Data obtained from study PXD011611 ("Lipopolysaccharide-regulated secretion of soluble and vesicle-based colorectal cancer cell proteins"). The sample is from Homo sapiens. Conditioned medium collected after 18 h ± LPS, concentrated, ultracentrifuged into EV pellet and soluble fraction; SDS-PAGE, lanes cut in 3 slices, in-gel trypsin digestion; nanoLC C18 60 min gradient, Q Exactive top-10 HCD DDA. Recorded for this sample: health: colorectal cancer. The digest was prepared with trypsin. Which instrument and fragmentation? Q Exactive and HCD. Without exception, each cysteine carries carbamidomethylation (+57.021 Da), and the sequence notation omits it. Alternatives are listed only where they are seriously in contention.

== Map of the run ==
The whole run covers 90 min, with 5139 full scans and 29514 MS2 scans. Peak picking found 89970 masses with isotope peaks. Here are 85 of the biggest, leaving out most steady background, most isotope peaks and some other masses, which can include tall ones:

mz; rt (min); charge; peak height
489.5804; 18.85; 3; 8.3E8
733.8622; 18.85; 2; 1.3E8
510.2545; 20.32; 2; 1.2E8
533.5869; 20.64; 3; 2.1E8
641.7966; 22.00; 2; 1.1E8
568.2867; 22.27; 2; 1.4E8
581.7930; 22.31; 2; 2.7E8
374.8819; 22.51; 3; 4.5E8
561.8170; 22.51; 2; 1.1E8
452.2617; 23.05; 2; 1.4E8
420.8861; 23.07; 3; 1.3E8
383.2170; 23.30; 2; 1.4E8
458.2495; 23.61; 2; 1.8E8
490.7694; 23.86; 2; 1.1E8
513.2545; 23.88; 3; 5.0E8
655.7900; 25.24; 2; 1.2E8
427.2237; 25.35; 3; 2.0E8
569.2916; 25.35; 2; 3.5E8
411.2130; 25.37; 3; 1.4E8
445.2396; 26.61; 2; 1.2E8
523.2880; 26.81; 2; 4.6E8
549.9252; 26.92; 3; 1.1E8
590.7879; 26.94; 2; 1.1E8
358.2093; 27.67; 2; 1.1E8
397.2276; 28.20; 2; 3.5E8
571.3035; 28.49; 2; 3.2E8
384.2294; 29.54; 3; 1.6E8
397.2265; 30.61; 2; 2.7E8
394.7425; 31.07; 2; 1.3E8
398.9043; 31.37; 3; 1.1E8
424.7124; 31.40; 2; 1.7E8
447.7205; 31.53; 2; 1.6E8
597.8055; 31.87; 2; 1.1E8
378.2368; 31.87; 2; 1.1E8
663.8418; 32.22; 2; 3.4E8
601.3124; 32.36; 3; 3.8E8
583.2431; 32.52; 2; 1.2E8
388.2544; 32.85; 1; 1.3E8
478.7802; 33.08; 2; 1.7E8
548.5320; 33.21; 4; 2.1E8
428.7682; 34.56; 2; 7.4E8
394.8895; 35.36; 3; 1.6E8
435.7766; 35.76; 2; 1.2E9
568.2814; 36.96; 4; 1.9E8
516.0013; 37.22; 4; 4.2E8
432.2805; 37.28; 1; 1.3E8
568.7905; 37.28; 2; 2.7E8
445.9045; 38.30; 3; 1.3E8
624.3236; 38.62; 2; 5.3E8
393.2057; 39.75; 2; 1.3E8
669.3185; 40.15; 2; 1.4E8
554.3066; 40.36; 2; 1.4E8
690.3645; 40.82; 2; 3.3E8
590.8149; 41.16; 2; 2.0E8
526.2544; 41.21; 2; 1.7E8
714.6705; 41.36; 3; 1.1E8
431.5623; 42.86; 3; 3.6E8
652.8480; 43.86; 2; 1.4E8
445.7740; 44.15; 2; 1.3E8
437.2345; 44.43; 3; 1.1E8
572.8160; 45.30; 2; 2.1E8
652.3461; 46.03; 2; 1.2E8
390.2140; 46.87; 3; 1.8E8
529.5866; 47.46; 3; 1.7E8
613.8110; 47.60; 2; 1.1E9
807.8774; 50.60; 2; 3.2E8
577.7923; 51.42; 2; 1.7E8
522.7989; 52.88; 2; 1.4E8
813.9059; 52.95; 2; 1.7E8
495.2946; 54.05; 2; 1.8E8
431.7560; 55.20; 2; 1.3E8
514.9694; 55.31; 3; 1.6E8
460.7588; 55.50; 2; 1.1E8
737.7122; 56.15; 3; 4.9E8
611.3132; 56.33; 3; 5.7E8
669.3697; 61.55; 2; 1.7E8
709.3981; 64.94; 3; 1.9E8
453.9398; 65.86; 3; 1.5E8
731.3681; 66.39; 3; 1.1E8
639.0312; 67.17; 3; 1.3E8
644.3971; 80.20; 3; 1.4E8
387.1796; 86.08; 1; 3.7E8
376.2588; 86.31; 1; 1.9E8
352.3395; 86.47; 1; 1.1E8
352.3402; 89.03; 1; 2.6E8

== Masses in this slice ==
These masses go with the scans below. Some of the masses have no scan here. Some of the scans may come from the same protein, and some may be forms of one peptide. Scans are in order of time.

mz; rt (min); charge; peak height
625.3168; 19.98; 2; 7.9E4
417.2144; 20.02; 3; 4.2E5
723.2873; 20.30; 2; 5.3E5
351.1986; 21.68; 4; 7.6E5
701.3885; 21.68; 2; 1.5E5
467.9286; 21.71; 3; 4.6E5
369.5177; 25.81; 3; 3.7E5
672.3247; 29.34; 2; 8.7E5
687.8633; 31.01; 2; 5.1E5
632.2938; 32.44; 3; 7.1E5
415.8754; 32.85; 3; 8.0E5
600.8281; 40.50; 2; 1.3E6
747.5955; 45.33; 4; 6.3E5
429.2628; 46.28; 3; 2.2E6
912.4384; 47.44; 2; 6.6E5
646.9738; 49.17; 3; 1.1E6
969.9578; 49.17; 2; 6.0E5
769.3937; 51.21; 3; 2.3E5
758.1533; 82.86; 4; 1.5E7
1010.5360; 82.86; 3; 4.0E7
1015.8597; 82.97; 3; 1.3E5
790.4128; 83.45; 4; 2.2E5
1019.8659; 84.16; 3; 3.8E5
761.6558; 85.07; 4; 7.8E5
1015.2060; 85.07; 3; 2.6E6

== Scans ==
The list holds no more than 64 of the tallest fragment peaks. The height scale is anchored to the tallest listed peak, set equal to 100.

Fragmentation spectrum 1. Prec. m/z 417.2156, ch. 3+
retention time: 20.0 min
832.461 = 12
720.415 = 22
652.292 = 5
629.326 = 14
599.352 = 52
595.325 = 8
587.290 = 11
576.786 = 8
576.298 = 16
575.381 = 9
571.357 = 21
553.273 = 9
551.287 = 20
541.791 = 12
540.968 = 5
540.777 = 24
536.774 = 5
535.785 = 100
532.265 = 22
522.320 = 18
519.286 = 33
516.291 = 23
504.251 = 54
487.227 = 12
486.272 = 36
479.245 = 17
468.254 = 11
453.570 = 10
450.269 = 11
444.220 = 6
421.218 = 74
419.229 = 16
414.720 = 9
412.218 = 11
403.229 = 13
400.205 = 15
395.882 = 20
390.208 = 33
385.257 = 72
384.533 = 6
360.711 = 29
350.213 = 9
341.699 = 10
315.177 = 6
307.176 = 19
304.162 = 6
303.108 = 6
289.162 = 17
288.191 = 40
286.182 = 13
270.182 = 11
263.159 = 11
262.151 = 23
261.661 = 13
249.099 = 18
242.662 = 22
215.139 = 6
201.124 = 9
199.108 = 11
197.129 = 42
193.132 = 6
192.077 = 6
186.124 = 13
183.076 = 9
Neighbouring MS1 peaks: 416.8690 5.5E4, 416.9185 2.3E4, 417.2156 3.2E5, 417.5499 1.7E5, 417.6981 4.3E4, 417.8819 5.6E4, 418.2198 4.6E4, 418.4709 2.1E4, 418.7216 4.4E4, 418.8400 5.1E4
Candidate: IRESLM[Oxidation]NQSR, probability 99%
Protein: COMM domain-containing protein 1 (COMMD1, Q8N668)
Fragment annotation: y2+ at 262.151 | y3+ at 390.208 | p-CH4SO+++ at 395.882 | b4-H2O+ at 468.254 | b4+ at 486.272 | y4-NH3+ at 487.227 | y4+ at 504.251 | a5+ at 571.357 | y5-CH4SO+ at 587.290 | b5+ at 599.352

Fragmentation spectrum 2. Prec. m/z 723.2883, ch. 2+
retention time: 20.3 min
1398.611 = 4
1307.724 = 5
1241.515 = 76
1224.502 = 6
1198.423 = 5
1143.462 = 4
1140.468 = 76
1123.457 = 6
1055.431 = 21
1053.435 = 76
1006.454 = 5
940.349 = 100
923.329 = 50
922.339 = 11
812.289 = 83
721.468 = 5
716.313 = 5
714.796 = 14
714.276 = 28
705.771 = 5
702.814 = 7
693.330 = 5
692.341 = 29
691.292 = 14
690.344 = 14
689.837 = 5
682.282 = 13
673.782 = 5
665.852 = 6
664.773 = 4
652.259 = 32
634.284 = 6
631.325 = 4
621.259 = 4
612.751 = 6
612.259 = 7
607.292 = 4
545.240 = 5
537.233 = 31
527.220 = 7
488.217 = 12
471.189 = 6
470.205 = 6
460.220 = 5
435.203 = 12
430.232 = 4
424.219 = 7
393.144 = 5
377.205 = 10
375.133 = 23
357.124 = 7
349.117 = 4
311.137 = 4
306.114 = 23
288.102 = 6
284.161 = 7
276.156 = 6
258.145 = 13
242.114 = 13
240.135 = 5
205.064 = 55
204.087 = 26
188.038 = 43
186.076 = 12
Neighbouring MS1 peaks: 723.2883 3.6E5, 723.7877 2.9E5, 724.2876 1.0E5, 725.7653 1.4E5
Candidate: GM[Oxidation]TSLQCDCTEK, probability 99%
Protein: DCN1-like protein 5 (DCUN1D5, Q9BTE7)
Fragment annotation: b2+ at 205.064 | b3-CH4SO+ at 242.114 | y2-H2O+ at 258.145 | y2+ at 276.156 | b3-H2O+ at 288.102 | b3+ at 306.114 | b4-H2O+ at 375.133 | y3+ at 377.205 | b4+ at 393.144 | int TSLQ at 430.232 | b5-H2O+ at 488.217 | y8++ at 527.220 | y4+ at 537.233 | y10-H2O++ at 612.259 | y10-NH3++ at 612.751 | y10++ at 621.259 | b6+ at 634.284 | y5+ at 652.259 | p-CH4SO++ at 691.292 | p-H2O++ at 714.276 | y6+ at 812.289 | y7-H2O+ at 922.339 | y7-NH3+ at 923.329 | y7+ at 940.349 | y8+ at 1053.435 | y9+ at 1140.468 | y10+ at 1241.515

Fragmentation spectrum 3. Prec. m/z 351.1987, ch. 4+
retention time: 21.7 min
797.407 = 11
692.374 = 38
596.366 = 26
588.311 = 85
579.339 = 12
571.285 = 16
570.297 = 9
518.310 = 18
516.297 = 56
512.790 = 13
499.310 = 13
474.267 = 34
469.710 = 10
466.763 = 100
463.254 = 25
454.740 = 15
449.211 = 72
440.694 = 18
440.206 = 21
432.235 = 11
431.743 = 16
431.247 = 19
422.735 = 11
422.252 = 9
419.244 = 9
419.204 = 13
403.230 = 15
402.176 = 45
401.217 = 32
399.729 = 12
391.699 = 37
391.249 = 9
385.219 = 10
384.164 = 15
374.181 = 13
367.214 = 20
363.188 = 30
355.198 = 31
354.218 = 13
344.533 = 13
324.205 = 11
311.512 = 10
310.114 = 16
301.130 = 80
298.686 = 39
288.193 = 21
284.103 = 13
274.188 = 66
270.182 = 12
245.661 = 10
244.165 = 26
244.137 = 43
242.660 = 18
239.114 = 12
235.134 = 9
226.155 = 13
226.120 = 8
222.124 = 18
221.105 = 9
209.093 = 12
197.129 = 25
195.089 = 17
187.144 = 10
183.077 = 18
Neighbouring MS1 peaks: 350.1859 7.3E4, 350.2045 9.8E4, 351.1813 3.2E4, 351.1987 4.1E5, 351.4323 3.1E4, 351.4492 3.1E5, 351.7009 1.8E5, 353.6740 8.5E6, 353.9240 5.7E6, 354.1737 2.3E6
Candidate: EAGLVAQHPPARR, probability 99%
Protein: Protein cholesin (CHLSN, Q9BRJ6)
Fragment annotation: b2-H2O+ at 183.077 | int GLV at 270.182 | y5++ at 298.686 | y8+++ at 311.512 | y9+++ at 344.533 | y6++ at 367.214 | int PPAR at 422.252 | y7-NH3++ at 422.735 | y7++ at 431.247 | y8++ at 466.763 | y4+ at 499.310 | y9++ at 516.297 | y5-NH3+ at 579.339 | y5+ at 596.366

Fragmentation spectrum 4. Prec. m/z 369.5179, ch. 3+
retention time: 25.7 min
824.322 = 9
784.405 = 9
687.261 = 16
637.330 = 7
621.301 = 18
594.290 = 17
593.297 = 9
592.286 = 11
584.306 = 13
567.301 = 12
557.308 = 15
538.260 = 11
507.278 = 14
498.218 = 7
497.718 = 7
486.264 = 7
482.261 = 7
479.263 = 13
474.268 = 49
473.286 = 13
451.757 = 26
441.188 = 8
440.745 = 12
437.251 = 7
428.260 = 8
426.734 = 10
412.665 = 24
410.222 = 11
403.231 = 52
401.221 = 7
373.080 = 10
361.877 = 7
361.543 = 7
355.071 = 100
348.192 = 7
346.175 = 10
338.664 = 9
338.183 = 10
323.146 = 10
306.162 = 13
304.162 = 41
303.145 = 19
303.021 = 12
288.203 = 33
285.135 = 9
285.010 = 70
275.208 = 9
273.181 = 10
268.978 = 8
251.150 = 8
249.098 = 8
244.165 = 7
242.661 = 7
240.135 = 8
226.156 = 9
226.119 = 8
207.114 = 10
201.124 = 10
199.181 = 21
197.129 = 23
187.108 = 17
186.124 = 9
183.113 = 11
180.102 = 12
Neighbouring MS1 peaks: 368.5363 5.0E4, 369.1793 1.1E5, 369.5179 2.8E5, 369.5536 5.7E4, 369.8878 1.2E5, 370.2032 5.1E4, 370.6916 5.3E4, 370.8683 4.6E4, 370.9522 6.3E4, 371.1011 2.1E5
Candidate: GQHFYAVER, probability 99%
Protein: Thyroid receptor-interacting protein 6 (TRIP6, Q15654)
Fragment annotation: y2+ at 304.162 | b3+ at 323.146 | y3+ at 403.231 | y4+ at 474.268 | y5+ at 637.330 | y6+ at 784.405

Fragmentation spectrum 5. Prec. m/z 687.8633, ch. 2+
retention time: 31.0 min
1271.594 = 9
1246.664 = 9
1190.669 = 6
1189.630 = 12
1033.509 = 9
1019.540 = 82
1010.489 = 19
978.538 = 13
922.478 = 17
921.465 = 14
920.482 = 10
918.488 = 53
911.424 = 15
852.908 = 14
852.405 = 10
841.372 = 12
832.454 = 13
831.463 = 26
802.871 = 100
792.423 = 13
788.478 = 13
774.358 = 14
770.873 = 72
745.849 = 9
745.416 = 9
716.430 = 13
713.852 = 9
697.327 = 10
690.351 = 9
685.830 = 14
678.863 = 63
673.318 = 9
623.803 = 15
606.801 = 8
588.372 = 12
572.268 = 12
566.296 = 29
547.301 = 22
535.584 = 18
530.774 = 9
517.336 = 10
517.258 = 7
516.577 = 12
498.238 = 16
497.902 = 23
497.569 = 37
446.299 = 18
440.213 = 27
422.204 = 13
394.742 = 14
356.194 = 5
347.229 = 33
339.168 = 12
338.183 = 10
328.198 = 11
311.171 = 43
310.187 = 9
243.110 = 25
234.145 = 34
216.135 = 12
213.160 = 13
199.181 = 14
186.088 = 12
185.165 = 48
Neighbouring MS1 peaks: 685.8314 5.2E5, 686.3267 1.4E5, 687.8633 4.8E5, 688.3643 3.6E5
Candidate: QGGITSDQAAVISK, probability 99%
Protein: COMM domain-containing protein 1 (COMMD1, Q8N668)
Fragment annotation: int VI-CO at 185.165 | b2+ at 186.088 | int VI at 213.160 | y2-H2O+ at 216.135 | y2+ at 234.145 | b3+ at 243.110 | a4+ at 328.198 | b4-H2O+ at 338.183 | b4-NH3+ at 339.168 | y3+ at 347.229 | b4+ at 356.194 | b5-NH3+ at 440.213 | y4+ at 446.299 | y5+ at 517.336 | y6+ at 588.372 | p-H2O++ at 678.863 | y7+ at 716.430 | y8+ at 831.463 | b9-NH3+ at 841.372 | b10-H2O+ at 911.424 | y9+ at 918.488 | b11-H2O+ at 1010.489 | y10+ at 1019.540 | y13+ at 1246.664

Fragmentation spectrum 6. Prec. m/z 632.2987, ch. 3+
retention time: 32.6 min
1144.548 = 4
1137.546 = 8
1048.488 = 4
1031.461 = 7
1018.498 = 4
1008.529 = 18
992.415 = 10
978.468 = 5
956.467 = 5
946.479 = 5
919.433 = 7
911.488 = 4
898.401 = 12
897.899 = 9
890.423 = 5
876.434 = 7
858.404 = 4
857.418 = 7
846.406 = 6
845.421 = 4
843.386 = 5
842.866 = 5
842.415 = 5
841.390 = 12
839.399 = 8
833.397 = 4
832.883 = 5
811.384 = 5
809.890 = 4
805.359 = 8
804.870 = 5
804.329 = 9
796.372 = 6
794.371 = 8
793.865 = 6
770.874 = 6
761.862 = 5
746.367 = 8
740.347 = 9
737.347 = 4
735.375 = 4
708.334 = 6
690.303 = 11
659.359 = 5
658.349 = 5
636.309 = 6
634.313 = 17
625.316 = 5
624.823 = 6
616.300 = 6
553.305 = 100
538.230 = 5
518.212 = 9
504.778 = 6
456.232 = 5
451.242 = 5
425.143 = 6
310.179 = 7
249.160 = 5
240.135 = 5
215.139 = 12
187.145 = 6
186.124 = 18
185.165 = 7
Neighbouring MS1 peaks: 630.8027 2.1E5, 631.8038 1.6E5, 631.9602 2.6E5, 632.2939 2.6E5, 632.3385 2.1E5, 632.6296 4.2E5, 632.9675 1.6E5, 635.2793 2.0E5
Candidate: NVDDGHIININSM[Oxidation]SGHR, probability 90%
Protein: Dehydrogenase/reductase SDR family member 11 (DHRS11, Q6UWP2)
Fragment annotation: a2+ at 186.124 | y4+ at 456.232 | y6+ at 690.303 | y7-CH4SO+ at 740.347 | y7+ at 804.329 | y15-NH3++ at 832.883 | y15++ at 841.390 | b8-H2O+ at 846.406 | b9+ at 978.468 | y9+ at 1031.461 | y10+ at 1144.548

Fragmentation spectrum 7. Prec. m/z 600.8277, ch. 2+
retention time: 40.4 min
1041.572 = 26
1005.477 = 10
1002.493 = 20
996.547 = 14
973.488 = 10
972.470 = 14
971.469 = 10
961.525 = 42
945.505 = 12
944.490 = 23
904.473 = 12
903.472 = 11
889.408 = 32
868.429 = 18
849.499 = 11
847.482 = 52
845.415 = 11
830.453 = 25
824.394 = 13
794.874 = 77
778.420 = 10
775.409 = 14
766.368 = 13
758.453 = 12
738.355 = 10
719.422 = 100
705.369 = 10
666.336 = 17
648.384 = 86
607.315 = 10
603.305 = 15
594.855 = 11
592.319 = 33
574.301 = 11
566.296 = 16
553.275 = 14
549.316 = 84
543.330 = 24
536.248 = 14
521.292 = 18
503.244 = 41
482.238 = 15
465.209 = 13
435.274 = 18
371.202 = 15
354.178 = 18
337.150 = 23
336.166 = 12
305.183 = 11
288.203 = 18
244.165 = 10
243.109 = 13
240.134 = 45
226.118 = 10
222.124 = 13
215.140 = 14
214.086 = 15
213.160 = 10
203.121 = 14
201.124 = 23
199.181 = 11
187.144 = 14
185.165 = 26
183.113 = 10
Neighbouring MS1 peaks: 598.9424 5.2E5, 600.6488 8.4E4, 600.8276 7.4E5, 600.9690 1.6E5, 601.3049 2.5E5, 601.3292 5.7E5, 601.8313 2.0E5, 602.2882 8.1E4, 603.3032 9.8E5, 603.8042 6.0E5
Candidate: [Gln->pyro-Glu]-QKNQAVNFLR, probability 99%
Protein: Charged multivesicular body protein 1b (CHMP1B, Q7LBR1)
Fragment annotation: b2-H2O+ at 222.124 | b2+ at 240.134 | int NQ at 243.109 | y2+ at 288.203 | b3-H2O+ at 336.166 | b3-NH3+ at 337.150 | b3+ at 354.178 | int KNQ at 371.202 | y3+ at 435.274 | b4-NH3+ at 465.209 | b4+ at 482.238 | b5-NH3+ at 536.248 | y4+ at 549.316 | b5+ at 553.275 | p-NH3++ at 592.319 | y5+ at 648.384 | y6+ at 719.422 | y7-NH3+ at 830.453 | y7+ at 847.482 | y8-NH3+ at 944.490 | y8+ at 961.525

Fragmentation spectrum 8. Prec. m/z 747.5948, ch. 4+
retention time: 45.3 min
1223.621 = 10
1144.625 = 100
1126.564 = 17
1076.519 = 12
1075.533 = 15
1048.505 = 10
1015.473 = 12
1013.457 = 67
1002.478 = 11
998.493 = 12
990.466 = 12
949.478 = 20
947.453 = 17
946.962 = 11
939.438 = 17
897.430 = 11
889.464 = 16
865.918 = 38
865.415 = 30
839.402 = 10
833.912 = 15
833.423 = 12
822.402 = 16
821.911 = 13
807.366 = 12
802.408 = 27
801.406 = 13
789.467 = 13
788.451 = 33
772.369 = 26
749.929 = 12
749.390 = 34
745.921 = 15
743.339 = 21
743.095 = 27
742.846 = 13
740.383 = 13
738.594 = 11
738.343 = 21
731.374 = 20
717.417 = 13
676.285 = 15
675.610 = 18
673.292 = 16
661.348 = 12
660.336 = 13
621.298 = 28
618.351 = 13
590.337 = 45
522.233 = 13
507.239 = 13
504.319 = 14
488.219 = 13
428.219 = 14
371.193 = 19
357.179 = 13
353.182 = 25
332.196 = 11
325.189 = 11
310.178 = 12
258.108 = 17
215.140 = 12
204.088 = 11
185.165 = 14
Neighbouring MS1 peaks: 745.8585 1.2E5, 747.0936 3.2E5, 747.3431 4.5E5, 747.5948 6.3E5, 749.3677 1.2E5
Candidate: QDKHYGYNSYSVSNSEKDIM[Oxidation]AEIYK via the M+2 peak, probability 60%; or QDKHYGYN[Deamidated]SYSVSNSEKDIM[Oxidation]AEIYK via the M+1 peak, probability 15%; or Q[Deamidated]DKHYGYNSYSVSNSEKDIM[Oxidation]AEIYK via the M+1 peak, probability 10%
Protein: Cathepsin B (CTSB, P07858)
Fragment annotation for the first candidate: y2+ at 310.178 | p-NH3++++ at 742.846 | p-NH3++++ M+1 at 743.095 | p-NH3++++ M+2 at 743.339 | y13++ at 772.369 | y14++ at 821.911 | y15-CH4SO++ at 833.423 | y15++ at 865.415 | y15++ M+1 at 865.918 | y16++ at 946.962 | y17++ at 990.466 | y8+ at 998.493 | y9+ at 1126.564

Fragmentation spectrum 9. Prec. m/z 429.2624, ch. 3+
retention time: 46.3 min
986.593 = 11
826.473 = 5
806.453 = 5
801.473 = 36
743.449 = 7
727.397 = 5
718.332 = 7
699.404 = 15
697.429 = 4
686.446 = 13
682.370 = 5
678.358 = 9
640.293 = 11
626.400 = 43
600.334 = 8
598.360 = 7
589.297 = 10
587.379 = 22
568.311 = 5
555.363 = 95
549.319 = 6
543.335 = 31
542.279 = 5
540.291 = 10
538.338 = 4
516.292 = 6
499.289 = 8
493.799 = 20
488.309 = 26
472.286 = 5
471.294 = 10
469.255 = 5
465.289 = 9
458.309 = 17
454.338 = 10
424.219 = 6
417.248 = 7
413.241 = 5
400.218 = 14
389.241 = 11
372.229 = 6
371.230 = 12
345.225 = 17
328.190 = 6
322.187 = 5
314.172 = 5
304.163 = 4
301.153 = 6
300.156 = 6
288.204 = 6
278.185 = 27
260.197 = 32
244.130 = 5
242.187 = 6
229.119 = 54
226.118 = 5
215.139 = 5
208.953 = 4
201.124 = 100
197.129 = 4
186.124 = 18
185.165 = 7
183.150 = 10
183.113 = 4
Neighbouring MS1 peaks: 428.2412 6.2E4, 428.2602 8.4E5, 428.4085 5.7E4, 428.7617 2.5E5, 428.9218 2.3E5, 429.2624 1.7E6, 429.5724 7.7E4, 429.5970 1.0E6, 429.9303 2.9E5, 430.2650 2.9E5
Candidate: SLVGKDVVVELK, probability 99%
Protein: U6 snRNA-associated Sm-like protein LSm2 (LSM2, Q9Y333)
Fragment annotation: b2-H2O+ at 183.113 | b2+ at 201.124 | y2-H2O+ at 242.187 | y2+ at 260.197 | int GKD at 301.153 | int DVV at 314.172 | int VVE at 328.190 | y3-H2O+ at 371.230 | y3+ at 389.241 | int VGKD at 400.218 | int DVVV at 413.241 | y8++ at 465.289 | y4+ at 488.309 | y9++ at 493.799 | y10++ at 543.335 | y5+ at 587.379 | b6+ at 600.334 | y6+ at 686.446 | b7+ at 699.404 | y7+ at 801.473 | y9+ at 986.593

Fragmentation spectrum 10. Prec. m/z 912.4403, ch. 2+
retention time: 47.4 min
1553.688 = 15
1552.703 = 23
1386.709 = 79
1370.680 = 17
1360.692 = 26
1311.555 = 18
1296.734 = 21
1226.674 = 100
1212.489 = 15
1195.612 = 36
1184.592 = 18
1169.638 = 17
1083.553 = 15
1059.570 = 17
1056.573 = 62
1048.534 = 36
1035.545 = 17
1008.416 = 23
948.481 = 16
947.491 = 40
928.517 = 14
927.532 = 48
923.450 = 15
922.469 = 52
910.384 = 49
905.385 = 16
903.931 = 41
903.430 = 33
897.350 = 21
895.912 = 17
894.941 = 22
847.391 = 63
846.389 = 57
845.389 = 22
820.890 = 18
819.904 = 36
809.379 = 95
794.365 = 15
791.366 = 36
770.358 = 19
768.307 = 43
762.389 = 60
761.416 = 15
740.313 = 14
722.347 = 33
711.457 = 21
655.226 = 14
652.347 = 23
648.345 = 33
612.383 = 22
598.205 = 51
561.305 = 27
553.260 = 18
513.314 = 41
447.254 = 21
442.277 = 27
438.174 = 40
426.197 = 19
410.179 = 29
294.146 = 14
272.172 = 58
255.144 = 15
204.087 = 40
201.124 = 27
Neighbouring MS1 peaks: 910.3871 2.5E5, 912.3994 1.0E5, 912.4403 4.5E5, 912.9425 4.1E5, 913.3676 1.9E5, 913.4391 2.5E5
Candidate: GQDHCGIESEVVAGIPR, probability 99%
Protein: Cathepsin B (CTSB, P07858)
Fragment annotation: y2-NH3+ at 255.144 | y2+ at 272.172 | a4+ at 410.179 | b4+ at 438.174 | y4+ at 442.277 | y5+ at 513.314 | b5+ at 598.205 | y6+ at 612.383 | b6+ at 655.226 | y7+ at 711.457 | a7+ at 740.313 | y14++ at 762.389 | b7+ at 768.307 | y15++ at 819.904 | b8+ at 897.350 | p-H2O++ at 903.430 | p-NH3++ at 903.931 | y9+ at 927.532 | y10+ at 1056.573 | y11+ at 1169.638 | b11+ at 1212.489 | y12+ at 1226.674 | b12+ at 1311.555 | y13+ at 1386.709 | b15+ at 1552.703

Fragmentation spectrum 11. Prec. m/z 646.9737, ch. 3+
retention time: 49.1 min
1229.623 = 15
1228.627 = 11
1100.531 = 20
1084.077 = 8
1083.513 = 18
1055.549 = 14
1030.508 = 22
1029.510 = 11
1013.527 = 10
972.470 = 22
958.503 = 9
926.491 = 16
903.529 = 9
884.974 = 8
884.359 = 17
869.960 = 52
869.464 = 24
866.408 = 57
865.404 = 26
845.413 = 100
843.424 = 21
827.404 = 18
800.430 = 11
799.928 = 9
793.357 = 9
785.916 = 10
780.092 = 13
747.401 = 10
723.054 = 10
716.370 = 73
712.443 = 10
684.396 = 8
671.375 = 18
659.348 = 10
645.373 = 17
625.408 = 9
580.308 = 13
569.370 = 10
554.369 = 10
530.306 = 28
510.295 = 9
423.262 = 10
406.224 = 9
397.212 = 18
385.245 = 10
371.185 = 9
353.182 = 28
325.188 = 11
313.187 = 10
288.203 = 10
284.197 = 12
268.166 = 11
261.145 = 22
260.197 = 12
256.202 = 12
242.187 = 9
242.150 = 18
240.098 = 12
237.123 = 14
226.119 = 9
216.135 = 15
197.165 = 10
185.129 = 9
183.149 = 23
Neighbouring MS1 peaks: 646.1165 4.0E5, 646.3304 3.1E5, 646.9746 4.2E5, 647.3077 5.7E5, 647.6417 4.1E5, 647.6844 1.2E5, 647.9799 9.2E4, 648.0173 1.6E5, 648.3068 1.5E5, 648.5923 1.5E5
Candidate: FSIQTM[Oxidation]CPIEGEGNIAR, probability 90%
Protein: Aminoacyl tRNA synthase complex-interacting multifunctional protein 2 (AIMP2, Q13155)
Fragment annotation: y5+ at 530.306 | y6+ at 659.348 | y7+ at 716.370 | y8-H2O+ at 827.404 | y8+ at 845.413 | b7+ at 884.359 | y9+ at 958.503 | b9-CH4SO+ at 1030.508 | y10+ at 1055.549

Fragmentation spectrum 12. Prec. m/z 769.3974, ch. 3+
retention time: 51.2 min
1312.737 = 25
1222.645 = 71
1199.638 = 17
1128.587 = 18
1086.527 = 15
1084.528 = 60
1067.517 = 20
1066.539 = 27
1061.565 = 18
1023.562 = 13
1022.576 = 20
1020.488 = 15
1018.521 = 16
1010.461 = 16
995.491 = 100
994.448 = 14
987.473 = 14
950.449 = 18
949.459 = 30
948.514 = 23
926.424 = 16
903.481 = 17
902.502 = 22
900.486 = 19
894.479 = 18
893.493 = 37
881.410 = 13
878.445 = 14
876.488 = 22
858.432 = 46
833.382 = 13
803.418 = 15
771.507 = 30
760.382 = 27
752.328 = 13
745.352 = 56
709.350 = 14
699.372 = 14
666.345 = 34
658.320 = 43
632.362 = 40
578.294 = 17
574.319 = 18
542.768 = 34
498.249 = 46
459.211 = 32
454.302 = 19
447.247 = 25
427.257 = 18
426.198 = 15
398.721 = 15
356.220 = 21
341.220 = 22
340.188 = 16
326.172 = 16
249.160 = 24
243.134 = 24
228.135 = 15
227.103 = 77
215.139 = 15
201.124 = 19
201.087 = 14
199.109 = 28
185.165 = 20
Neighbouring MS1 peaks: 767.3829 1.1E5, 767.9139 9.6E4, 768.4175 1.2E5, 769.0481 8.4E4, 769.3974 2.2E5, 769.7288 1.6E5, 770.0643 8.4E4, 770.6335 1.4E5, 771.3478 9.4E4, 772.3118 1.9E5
Candidate: GE[Methyl]AVLRPGLDAEPELSPEEQR, probability 40%; or something unlisted, probability 60%
Protein: Protein cholesin (CHLSN, Q9BRJ6), if the peptide is right
Fragment annotation: b2+ at 201.087 | int PEL at 340.188 | int E[Methyl]AVL at 427.257 | y9++ at 542.768 | y5+ at 658.320 | y6+ at 745.352 | y7+ at 858.432 | y8+ at 987.473 | b10+ at 1022.576 | b20++ at 1066.539 | y9-NH3+ at 1067.517 | y9+ at 1084.528 | b12+ at 1222.645

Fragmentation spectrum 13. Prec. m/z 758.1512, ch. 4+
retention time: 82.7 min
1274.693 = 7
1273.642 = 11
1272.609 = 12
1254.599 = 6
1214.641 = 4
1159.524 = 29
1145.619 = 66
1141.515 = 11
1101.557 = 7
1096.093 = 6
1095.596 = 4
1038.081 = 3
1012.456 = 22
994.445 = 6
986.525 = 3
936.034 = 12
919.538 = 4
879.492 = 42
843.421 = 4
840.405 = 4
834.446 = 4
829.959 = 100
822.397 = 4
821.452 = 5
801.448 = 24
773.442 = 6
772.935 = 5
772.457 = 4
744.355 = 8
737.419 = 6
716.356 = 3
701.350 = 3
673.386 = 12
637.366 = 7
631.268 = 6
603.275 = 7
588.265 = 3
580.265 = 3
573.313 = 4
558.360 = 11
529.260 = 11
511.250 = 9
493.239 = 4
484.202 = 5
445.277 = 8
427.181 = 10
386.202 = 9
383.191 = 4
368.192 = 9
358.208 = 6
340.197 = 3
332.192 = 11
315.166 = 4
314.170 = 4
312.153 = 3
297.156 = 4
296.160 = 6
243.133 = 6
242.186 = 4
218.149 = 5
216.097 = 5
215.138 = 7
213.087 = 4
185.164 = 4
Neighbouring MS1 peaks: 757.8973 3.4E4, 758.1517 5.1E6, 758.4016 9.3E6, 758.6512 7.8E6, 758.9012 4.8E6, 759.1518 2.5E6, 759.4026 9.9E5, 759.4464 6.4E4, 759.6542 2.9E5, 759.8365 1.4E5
Candidate: ELASQPDVDGFLVGGASLKPEFVDIINAK, probability 99%
Protein: Triosephosphate isomerase (TPI1, P60174)
Fragment annotation: int PD at 213.087 | a2+ at 215.138 | int SQ at 216.097 | y2+ at 218.149 | int LK at 242.186 | b2+ at 243.133 | b3-H2O+ at 296.160 | int PDV at 312.153 | b3+ at 314.170 | y3-NH3+ at 315.166 | y3+ at 332.192 | b4-H2O+ at 383.191 | int PDVD at 427.181 | y4+ at 445.277 | int PDVDG at 484.202 | b5-H2O+ at 511.250 | b5+ at 529.260 | y5+ at 558.360 | y10++ at 573.313 | int PEFVD at 588.265 | int PDVDGF at 631.268 | y11++ at 637.366 | y6+ at 673.386 | int PEFVDI at 701.350 | y13++ at 737.419 | y7+ at 772.457 | y14++ at 772.935 | y14++ M+1 at 773.442 | y15++ at 801.448 | y16-NH3++ at 821.452 | b8-H2O+ at 822.397 | y16++ at 829.959 | y24+++ at 834.446 | b8+ at 840.405 | y17++ at 879.492 | y18++ at 936.034 | b10-H2O+ at 994.445 | b10+ at 1012.456 | y20++ at 1038.081 | y21++ at 1095.596 | y21++ M+1 at 1096.093 | b11-H2O+ at 1141.515 | y10+ at 1145.619 | b11+ at 1159.524 | b12-H2O+ at 1254.599 | b12+ at 1272.609

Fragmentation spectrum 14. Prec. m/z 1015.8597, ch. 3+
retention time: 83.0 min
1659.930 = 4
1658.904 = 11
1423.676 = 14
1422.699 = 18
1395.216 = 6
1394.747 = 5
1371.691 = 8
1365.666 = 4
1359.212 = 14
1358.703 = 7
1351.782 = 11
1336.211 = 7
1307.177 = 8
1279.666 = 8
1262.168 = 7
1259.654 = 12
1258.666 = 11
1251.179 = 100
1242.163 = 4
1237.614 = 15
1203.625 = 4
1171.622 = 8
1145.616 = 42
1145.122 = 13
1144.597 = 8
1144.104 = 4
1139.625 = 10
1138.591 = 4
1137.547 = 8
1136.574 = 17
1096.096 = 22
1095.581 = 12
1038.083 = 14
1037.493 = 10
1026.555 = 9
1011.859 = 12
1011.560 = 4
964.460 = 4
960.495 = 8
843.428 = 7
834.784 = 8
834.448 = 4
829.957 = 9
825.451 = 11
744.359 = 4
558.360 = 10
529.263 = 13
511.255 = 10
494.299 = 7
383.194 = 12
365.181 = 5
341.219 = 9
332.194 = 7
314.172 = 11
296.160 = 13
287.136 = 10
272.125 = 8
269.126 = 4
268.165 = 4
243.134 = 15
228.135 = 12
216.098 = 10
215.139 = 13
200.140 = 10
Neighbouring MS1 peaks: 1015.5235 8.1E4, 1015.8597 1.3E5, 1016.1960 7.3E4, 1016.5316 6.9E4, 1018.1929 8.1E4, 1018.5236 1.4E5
Candidate: ELASQP[Oxidation]DVDGFLVGGASLKPEFVDIINAK, probability 40%; or something unlisted, probability 60%
Protein: Triosephosphate isomerase (TPI1, P60174), if the peptide is right
Fragment annotation: y2-H2O+ at 200.140 | a2+ at 215.139 | int GAS at 216.098 | b2+ at 243.134 | int ASQ-H2O at 269.126 | int VDG at 272.125 | int ASQ at 287.136 | b3-H2O+ at 296.160 | b3+ at 314.172 | y3+ at 332.194 | int IIN at 341.219 | b4-H2O+ at 383.194 | b5-H2O+ at 511.255 | b5+ at 529.263 | y5+ at 558.360 | y16++ at 829.957 | y20++ at 1038.083 | y21++ at 1095.581 | b22++ at 1137.547 | y22++ at 1145.122 | y10+ at 1145.616 | y16+ at 1658.904

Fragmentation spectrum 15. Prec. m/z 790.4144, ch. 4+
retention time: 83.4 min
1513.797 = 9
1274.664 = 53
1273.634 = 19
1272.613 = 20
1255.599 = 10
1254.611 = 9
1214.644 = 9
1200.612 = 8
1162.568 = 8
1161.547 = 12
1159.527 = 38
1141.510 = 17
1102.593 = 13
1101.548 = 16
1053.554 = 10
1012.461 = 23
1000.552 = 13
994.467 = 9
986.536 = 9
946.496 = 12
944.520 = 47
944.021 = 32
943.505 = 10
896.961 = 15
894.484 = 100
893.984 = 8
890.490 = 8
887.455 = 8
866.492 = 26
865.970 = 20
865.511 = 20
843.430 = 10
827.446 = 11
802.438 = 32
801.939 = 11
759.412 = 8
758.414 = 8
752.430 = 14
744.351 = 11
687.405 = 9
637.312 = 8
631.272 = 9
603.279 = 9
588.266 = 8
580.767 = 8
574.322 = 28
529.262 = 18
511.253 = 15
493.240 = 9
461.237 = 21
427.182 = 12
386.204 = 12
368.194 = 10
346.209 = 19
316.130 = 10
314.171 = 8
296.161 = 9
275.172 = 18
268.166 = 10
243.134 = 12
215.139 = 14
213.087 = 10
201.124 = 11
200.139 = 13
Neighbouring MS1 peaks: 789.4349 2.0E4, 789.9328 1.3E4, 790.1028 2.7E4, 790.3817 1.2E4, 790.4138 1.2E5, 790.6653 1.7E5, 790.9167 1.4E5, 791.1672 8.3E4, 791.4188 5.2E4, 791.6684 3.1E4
Relative to scan 13, the neutral mass is about 129.05 Da heavier. Recurring here: that scan's b2+, b3+, b5+, b10+, b11+ and b12+. Shifted by that mass: scan 13's y3+ to 461.237 (y4+ here), y4+ to 574.322 (y5+ here), y5+ to 687.405 (y6+ here), y6+ to 802.438 (y7+ here), y10+ to 1274.664 (y11+ here).
Candidate: ELASQPDVDGFLVGGASLKPEFVDIIN[Deamidated]AKQ, probability 99%
Protein: Triosephosphate isomerase (TPI1, P60174)
Fragment annotation: int AK at 200.139 | int SL at 201.124 | int PD at 213.087 | a2+ at 215.139 | b2+ at 243.134 | y2+ at 275.172 | b3-H2O+ at 296.161 | b3+ at 314.171 | y3+ at 346.209 | int PDVD at 427.182 | y4+ at 461.237 | b5-H2O+ at 511.253 | b5+ at 529.262 | y5+ at 574.322 | int PEFVD at 588.266 | int PDVDGF at 631.272 | y6+ at 687.405 | y14++ at 801.939 | y7+ at 802.438 | y16++ at 865.970 | y17++ at 894.484 | y18++ at 944.021 | y18++ M+1 at 944.520 | y19++ at 1000.552 | b10+ at 1012.461 | p+++ at 1053.554 | y21++ at 1102.593 | b11-H2O+ at 1141.510 | b11+ at 1159.527 | b12-H2O+ at 1254.611 | b12-NH3+ at 1255.599 | b12+ at 1272.613 | y11+ at 1274.664

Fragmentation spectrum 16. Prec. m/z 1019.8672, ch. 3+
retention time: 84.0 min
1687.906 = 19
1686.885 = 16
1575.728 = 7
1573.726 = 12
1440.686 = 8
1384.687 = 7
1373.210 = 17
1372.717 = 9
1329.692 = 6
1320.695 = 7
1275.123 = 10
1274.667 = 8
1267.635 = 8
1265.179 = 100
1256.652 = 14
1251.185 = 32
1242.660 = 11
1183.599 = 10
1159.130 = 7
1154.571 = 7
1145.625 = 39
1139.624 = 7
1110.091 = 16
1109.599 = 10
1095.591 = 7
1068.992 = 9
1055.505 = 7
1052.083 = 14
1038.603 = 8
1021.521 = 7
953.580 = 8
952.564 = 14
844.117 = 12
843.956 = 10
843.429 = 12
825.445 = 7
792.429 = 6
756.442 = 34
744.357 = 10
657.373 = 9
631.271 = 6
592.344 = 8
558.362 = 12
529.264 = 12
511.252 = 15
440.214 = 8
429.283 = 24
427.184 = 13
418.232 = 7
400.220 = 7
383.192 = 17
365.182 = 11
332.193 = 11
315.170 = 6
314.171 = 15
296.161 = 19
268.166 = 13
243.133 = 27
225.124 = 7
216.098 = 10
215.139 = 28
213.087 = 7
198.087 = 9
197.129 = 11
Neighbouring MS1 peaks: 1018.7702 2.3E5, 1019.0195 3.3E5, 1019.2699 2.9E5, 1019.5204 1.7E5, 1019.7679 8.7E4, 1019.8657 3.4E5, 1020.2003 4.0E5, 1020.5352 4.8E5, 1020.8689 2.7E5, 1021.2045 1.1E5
Candidate: ELASQPDVDGFLVGGAS[Formyl]LKPEFVDIINAK, probability 35%; or something unlisted, probability 65%
Protein: Triosephosphate isomerase (TPI1, P60174), if the peptide is right
Fragment annotation: int SQ-H2O at 198.087 | int PD at 213.087 | a2+ at 215.139 | int SQ at 216.098 | b2-H2O+ at 225.124 | b2+ at 243.133 | b3-H2O+ at 296.161 | b3+ at 314.171 | y3-NH3+ at 315.170 | y3+ at 332.193 | b4-H2O+ at 383.192 | int LASQ at 400.220 | int PDVD at 427.184 | int QPDV at 440.214 | b5-H2O+ at 511.252 | b5+ at 529.264 | y5+ at 558.362 | int PDVDGF at 631.271 | y16++ at 843.956 | y20++ at 1052.083 | y21++ at 1109.599 | y21++ M+1 at 1110.091 | y10+ at 1145.625 | y22++ at 1159.130 | y24-NH3++ at 1256.652 | y24++ at 1265.179 | y25-NH3++ at 1320.695 | y26++ at 1372.717 | y26++ M+1 at 1373.210 | y16+ at 1686.885

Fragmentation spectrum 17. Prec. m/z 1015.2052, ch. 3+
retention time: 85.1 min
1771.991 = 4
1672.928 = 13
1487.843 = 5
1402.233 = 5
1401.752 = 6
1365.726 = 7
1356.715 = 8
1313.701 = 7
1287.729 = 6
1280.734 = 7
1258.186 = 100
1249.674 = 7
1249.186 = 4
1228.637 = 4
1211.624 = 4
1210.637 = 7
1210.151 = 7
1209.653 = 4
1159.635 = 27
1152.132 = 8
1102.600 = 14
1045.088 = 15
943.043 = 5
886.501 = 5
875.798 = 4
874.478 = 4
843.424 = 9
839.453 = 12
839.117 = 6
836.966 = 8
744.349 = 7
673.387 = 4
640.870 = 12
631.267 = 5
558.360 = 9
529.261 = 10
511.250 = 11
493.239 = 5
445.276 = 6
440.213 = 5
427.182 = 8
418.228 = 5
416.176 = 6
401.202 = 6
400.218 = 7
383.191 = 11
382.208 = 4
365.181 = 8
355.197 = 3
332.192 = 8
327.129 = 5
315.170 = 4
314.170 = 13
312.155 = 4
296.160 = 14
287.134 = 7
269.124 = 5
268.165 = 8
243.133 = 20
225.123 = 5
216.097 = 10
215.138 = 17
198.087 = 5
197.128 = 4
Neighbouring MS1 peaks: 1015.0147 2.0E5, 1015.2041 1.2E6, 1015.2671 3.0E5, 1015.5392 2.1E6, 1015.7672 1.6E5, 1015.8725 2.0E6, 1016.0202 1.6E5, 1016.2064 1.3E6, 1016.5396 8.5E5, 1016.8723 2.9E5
Relative to scan 13, this peptide measures about 14.02 Da heavier. Shared peaks include that scan's b2+, b3+, b5+, y3+, y4+, y5+ and y6+. Moved by the same mass, divided by the ion's charge: scan 13's y10+ to 1159.635, y16++ to 836.966, y17++ to 886.501, y18++ to 943.043, y20++ to 1045.088.
Candidate: ELASQPDVDGFLVGGASLKPE[Methyl]FVDIINAK, probability 85%; or something unlisted, probability 15%
Protein: Triosephosphate isomerase (TPI1, P60174)
Fragment annotation: int SQ-H2O at 198.087 | a2+ at 215.138 | int SQ at 216.097 | b2-H2O+ at 225.123 | b2+ at 243.133 | int ASQ-H2O at 269.124 | int ASQ at 287.134 | b3-H2O+ at 296.160 | int PDV at 312.155 | b3+ at 314.170 | y3-NH3+ at 315.170 | y3+ at 332.192 | b4-H2O+ at 383.191 | int LASQ at 400.218 | b4+ at 401.202 | int PDVD at 427.182 | int QPDV at 440.213 | y4+ at 445.276 | b5-H2O+ at 511.250 | b5+ at 529.261 | y5+ at 558.360 | int PDVDGF at 631.267 | y6+ at 673.387 | y16++ at 836.966 | y17++ at 886.501 | y18++ at 943.043 | y20++ at 1045.088 | y21++ at 1102.600 | y22++ at 1152.132 | y10+ at 1159.635 | y23++ at 1209.653 | y23++ M+1 at 1210.151 | y11+ at 1287.729 | y25-NH3++ at 1313.701 | b26++ at 1356.715 | y26++ at 1365.726 | y13+ at 1487.843 | y16+ at 1672.928 | y17+ at 1771.991

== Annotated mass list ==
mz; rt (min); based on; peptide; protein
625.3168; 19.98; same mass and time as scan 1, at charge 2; IRESLM[Oxidation]NQSR; COMMD1
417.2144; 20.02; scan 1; IRESLM[Oxidation]NQSR; COMMD1
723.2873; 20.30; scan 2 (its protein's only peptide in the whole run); GM[Oxidation]TSLQCDCTEK; DCUN1D5 (rests on one peptide)
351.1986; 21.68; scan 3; EAGLVAQHPPARR; CHLSN
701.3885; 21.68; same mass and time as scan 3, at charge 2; EAGLVAQHPPARR; CHLSN
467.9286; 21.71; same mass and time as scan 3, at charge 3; EAGLVAQHPPARR; CHLSN
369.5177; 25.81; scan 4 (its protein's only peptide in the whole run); GQHFYAVER; TRIP6 (rests on one peptide)
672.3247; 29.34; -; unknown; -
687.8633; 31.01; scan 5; QGGITSDQAAVISK; COMMD1
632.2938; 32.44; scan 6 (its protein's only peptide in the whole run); NVDDGHIININSM[Oxidation]SGHR; DHRS11 (rests on one peptide)
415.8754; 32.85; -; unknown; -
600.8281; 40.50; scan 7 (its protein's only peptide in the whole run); [Gln->pyro-Glu]-QKNQAVNFLR; CHMP1B (rests on one peptide)
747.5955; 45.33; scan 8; QDKHYGYNSYSVSNSEKDIM[Oxidation]AEIYK via the M+2 peak (uncertain); CTSB
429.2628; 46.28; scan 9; SLVGKDVVVELK; LSM2
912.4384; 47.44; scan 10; GQDHCGIESEVVAGIPR; CTSB
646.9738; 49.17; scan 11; FSIQTM[Oxidation]CPIEGEGNIAR; AIMP2
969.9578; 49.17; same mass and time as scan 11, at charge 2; FSIQTM[Oxidation]CPIEGEGNIAR; AIMP2
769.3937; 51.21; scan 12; GE[Methyl]AVLRPGLDAEPELSPEEQR (only a guess); CHLSN, if the peptide is right
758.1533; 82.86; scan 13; ELASQPDVDGFLVGGASLKPEFVDIINAK; TPI1
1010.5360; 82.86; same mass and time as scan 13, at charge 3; ELASQPDVDGFLVGGASLKPEFVDIINAK; TPI1
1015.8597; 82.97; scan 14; ELASQP[Oxidation]DVDGFLVGGASLKPEFVDIINAK (only a guess); TPI1, if the peptide is right
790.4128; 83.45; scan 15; ELASQPDVDGFLVGGASLKPEFVDIIN[Deamidated]AKQ; TPI1
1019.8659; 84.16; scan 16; ELASQPDVDGFLVGGAS[Formyl]LKPEFVDIINAK (only a guess); TPI1, if the peptide is right
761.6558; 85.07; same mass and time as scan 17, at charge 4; ELASQPDVDGFLVGGASLKPE[Methyl]FVDIINAK; TPI1
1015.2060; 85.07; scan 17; ELASQPDVDGFLVGGASLKPE[Methyl]FVDIINAK; TPI1

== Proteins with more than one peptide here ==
- Scans 1 and 5: 2 peptides of COMM domain-containing protein 1 (COMMD1, Q8N668). These scans cover residues 83-96 and 105-114 of its 190 residues.
- Scans 8 and 10: 2 peptides of Cathepsin B (CTSB, P07858). These scans cover residues 221-245 and 315-331 of its 339 residues.
- Scans 13, 15 and 17: 2 peptides of Triosephosphate isomerase (TPI1, P60174). These scans cover residues 220-249 of its 249 residues. Scans 14 and 16 may belong here too.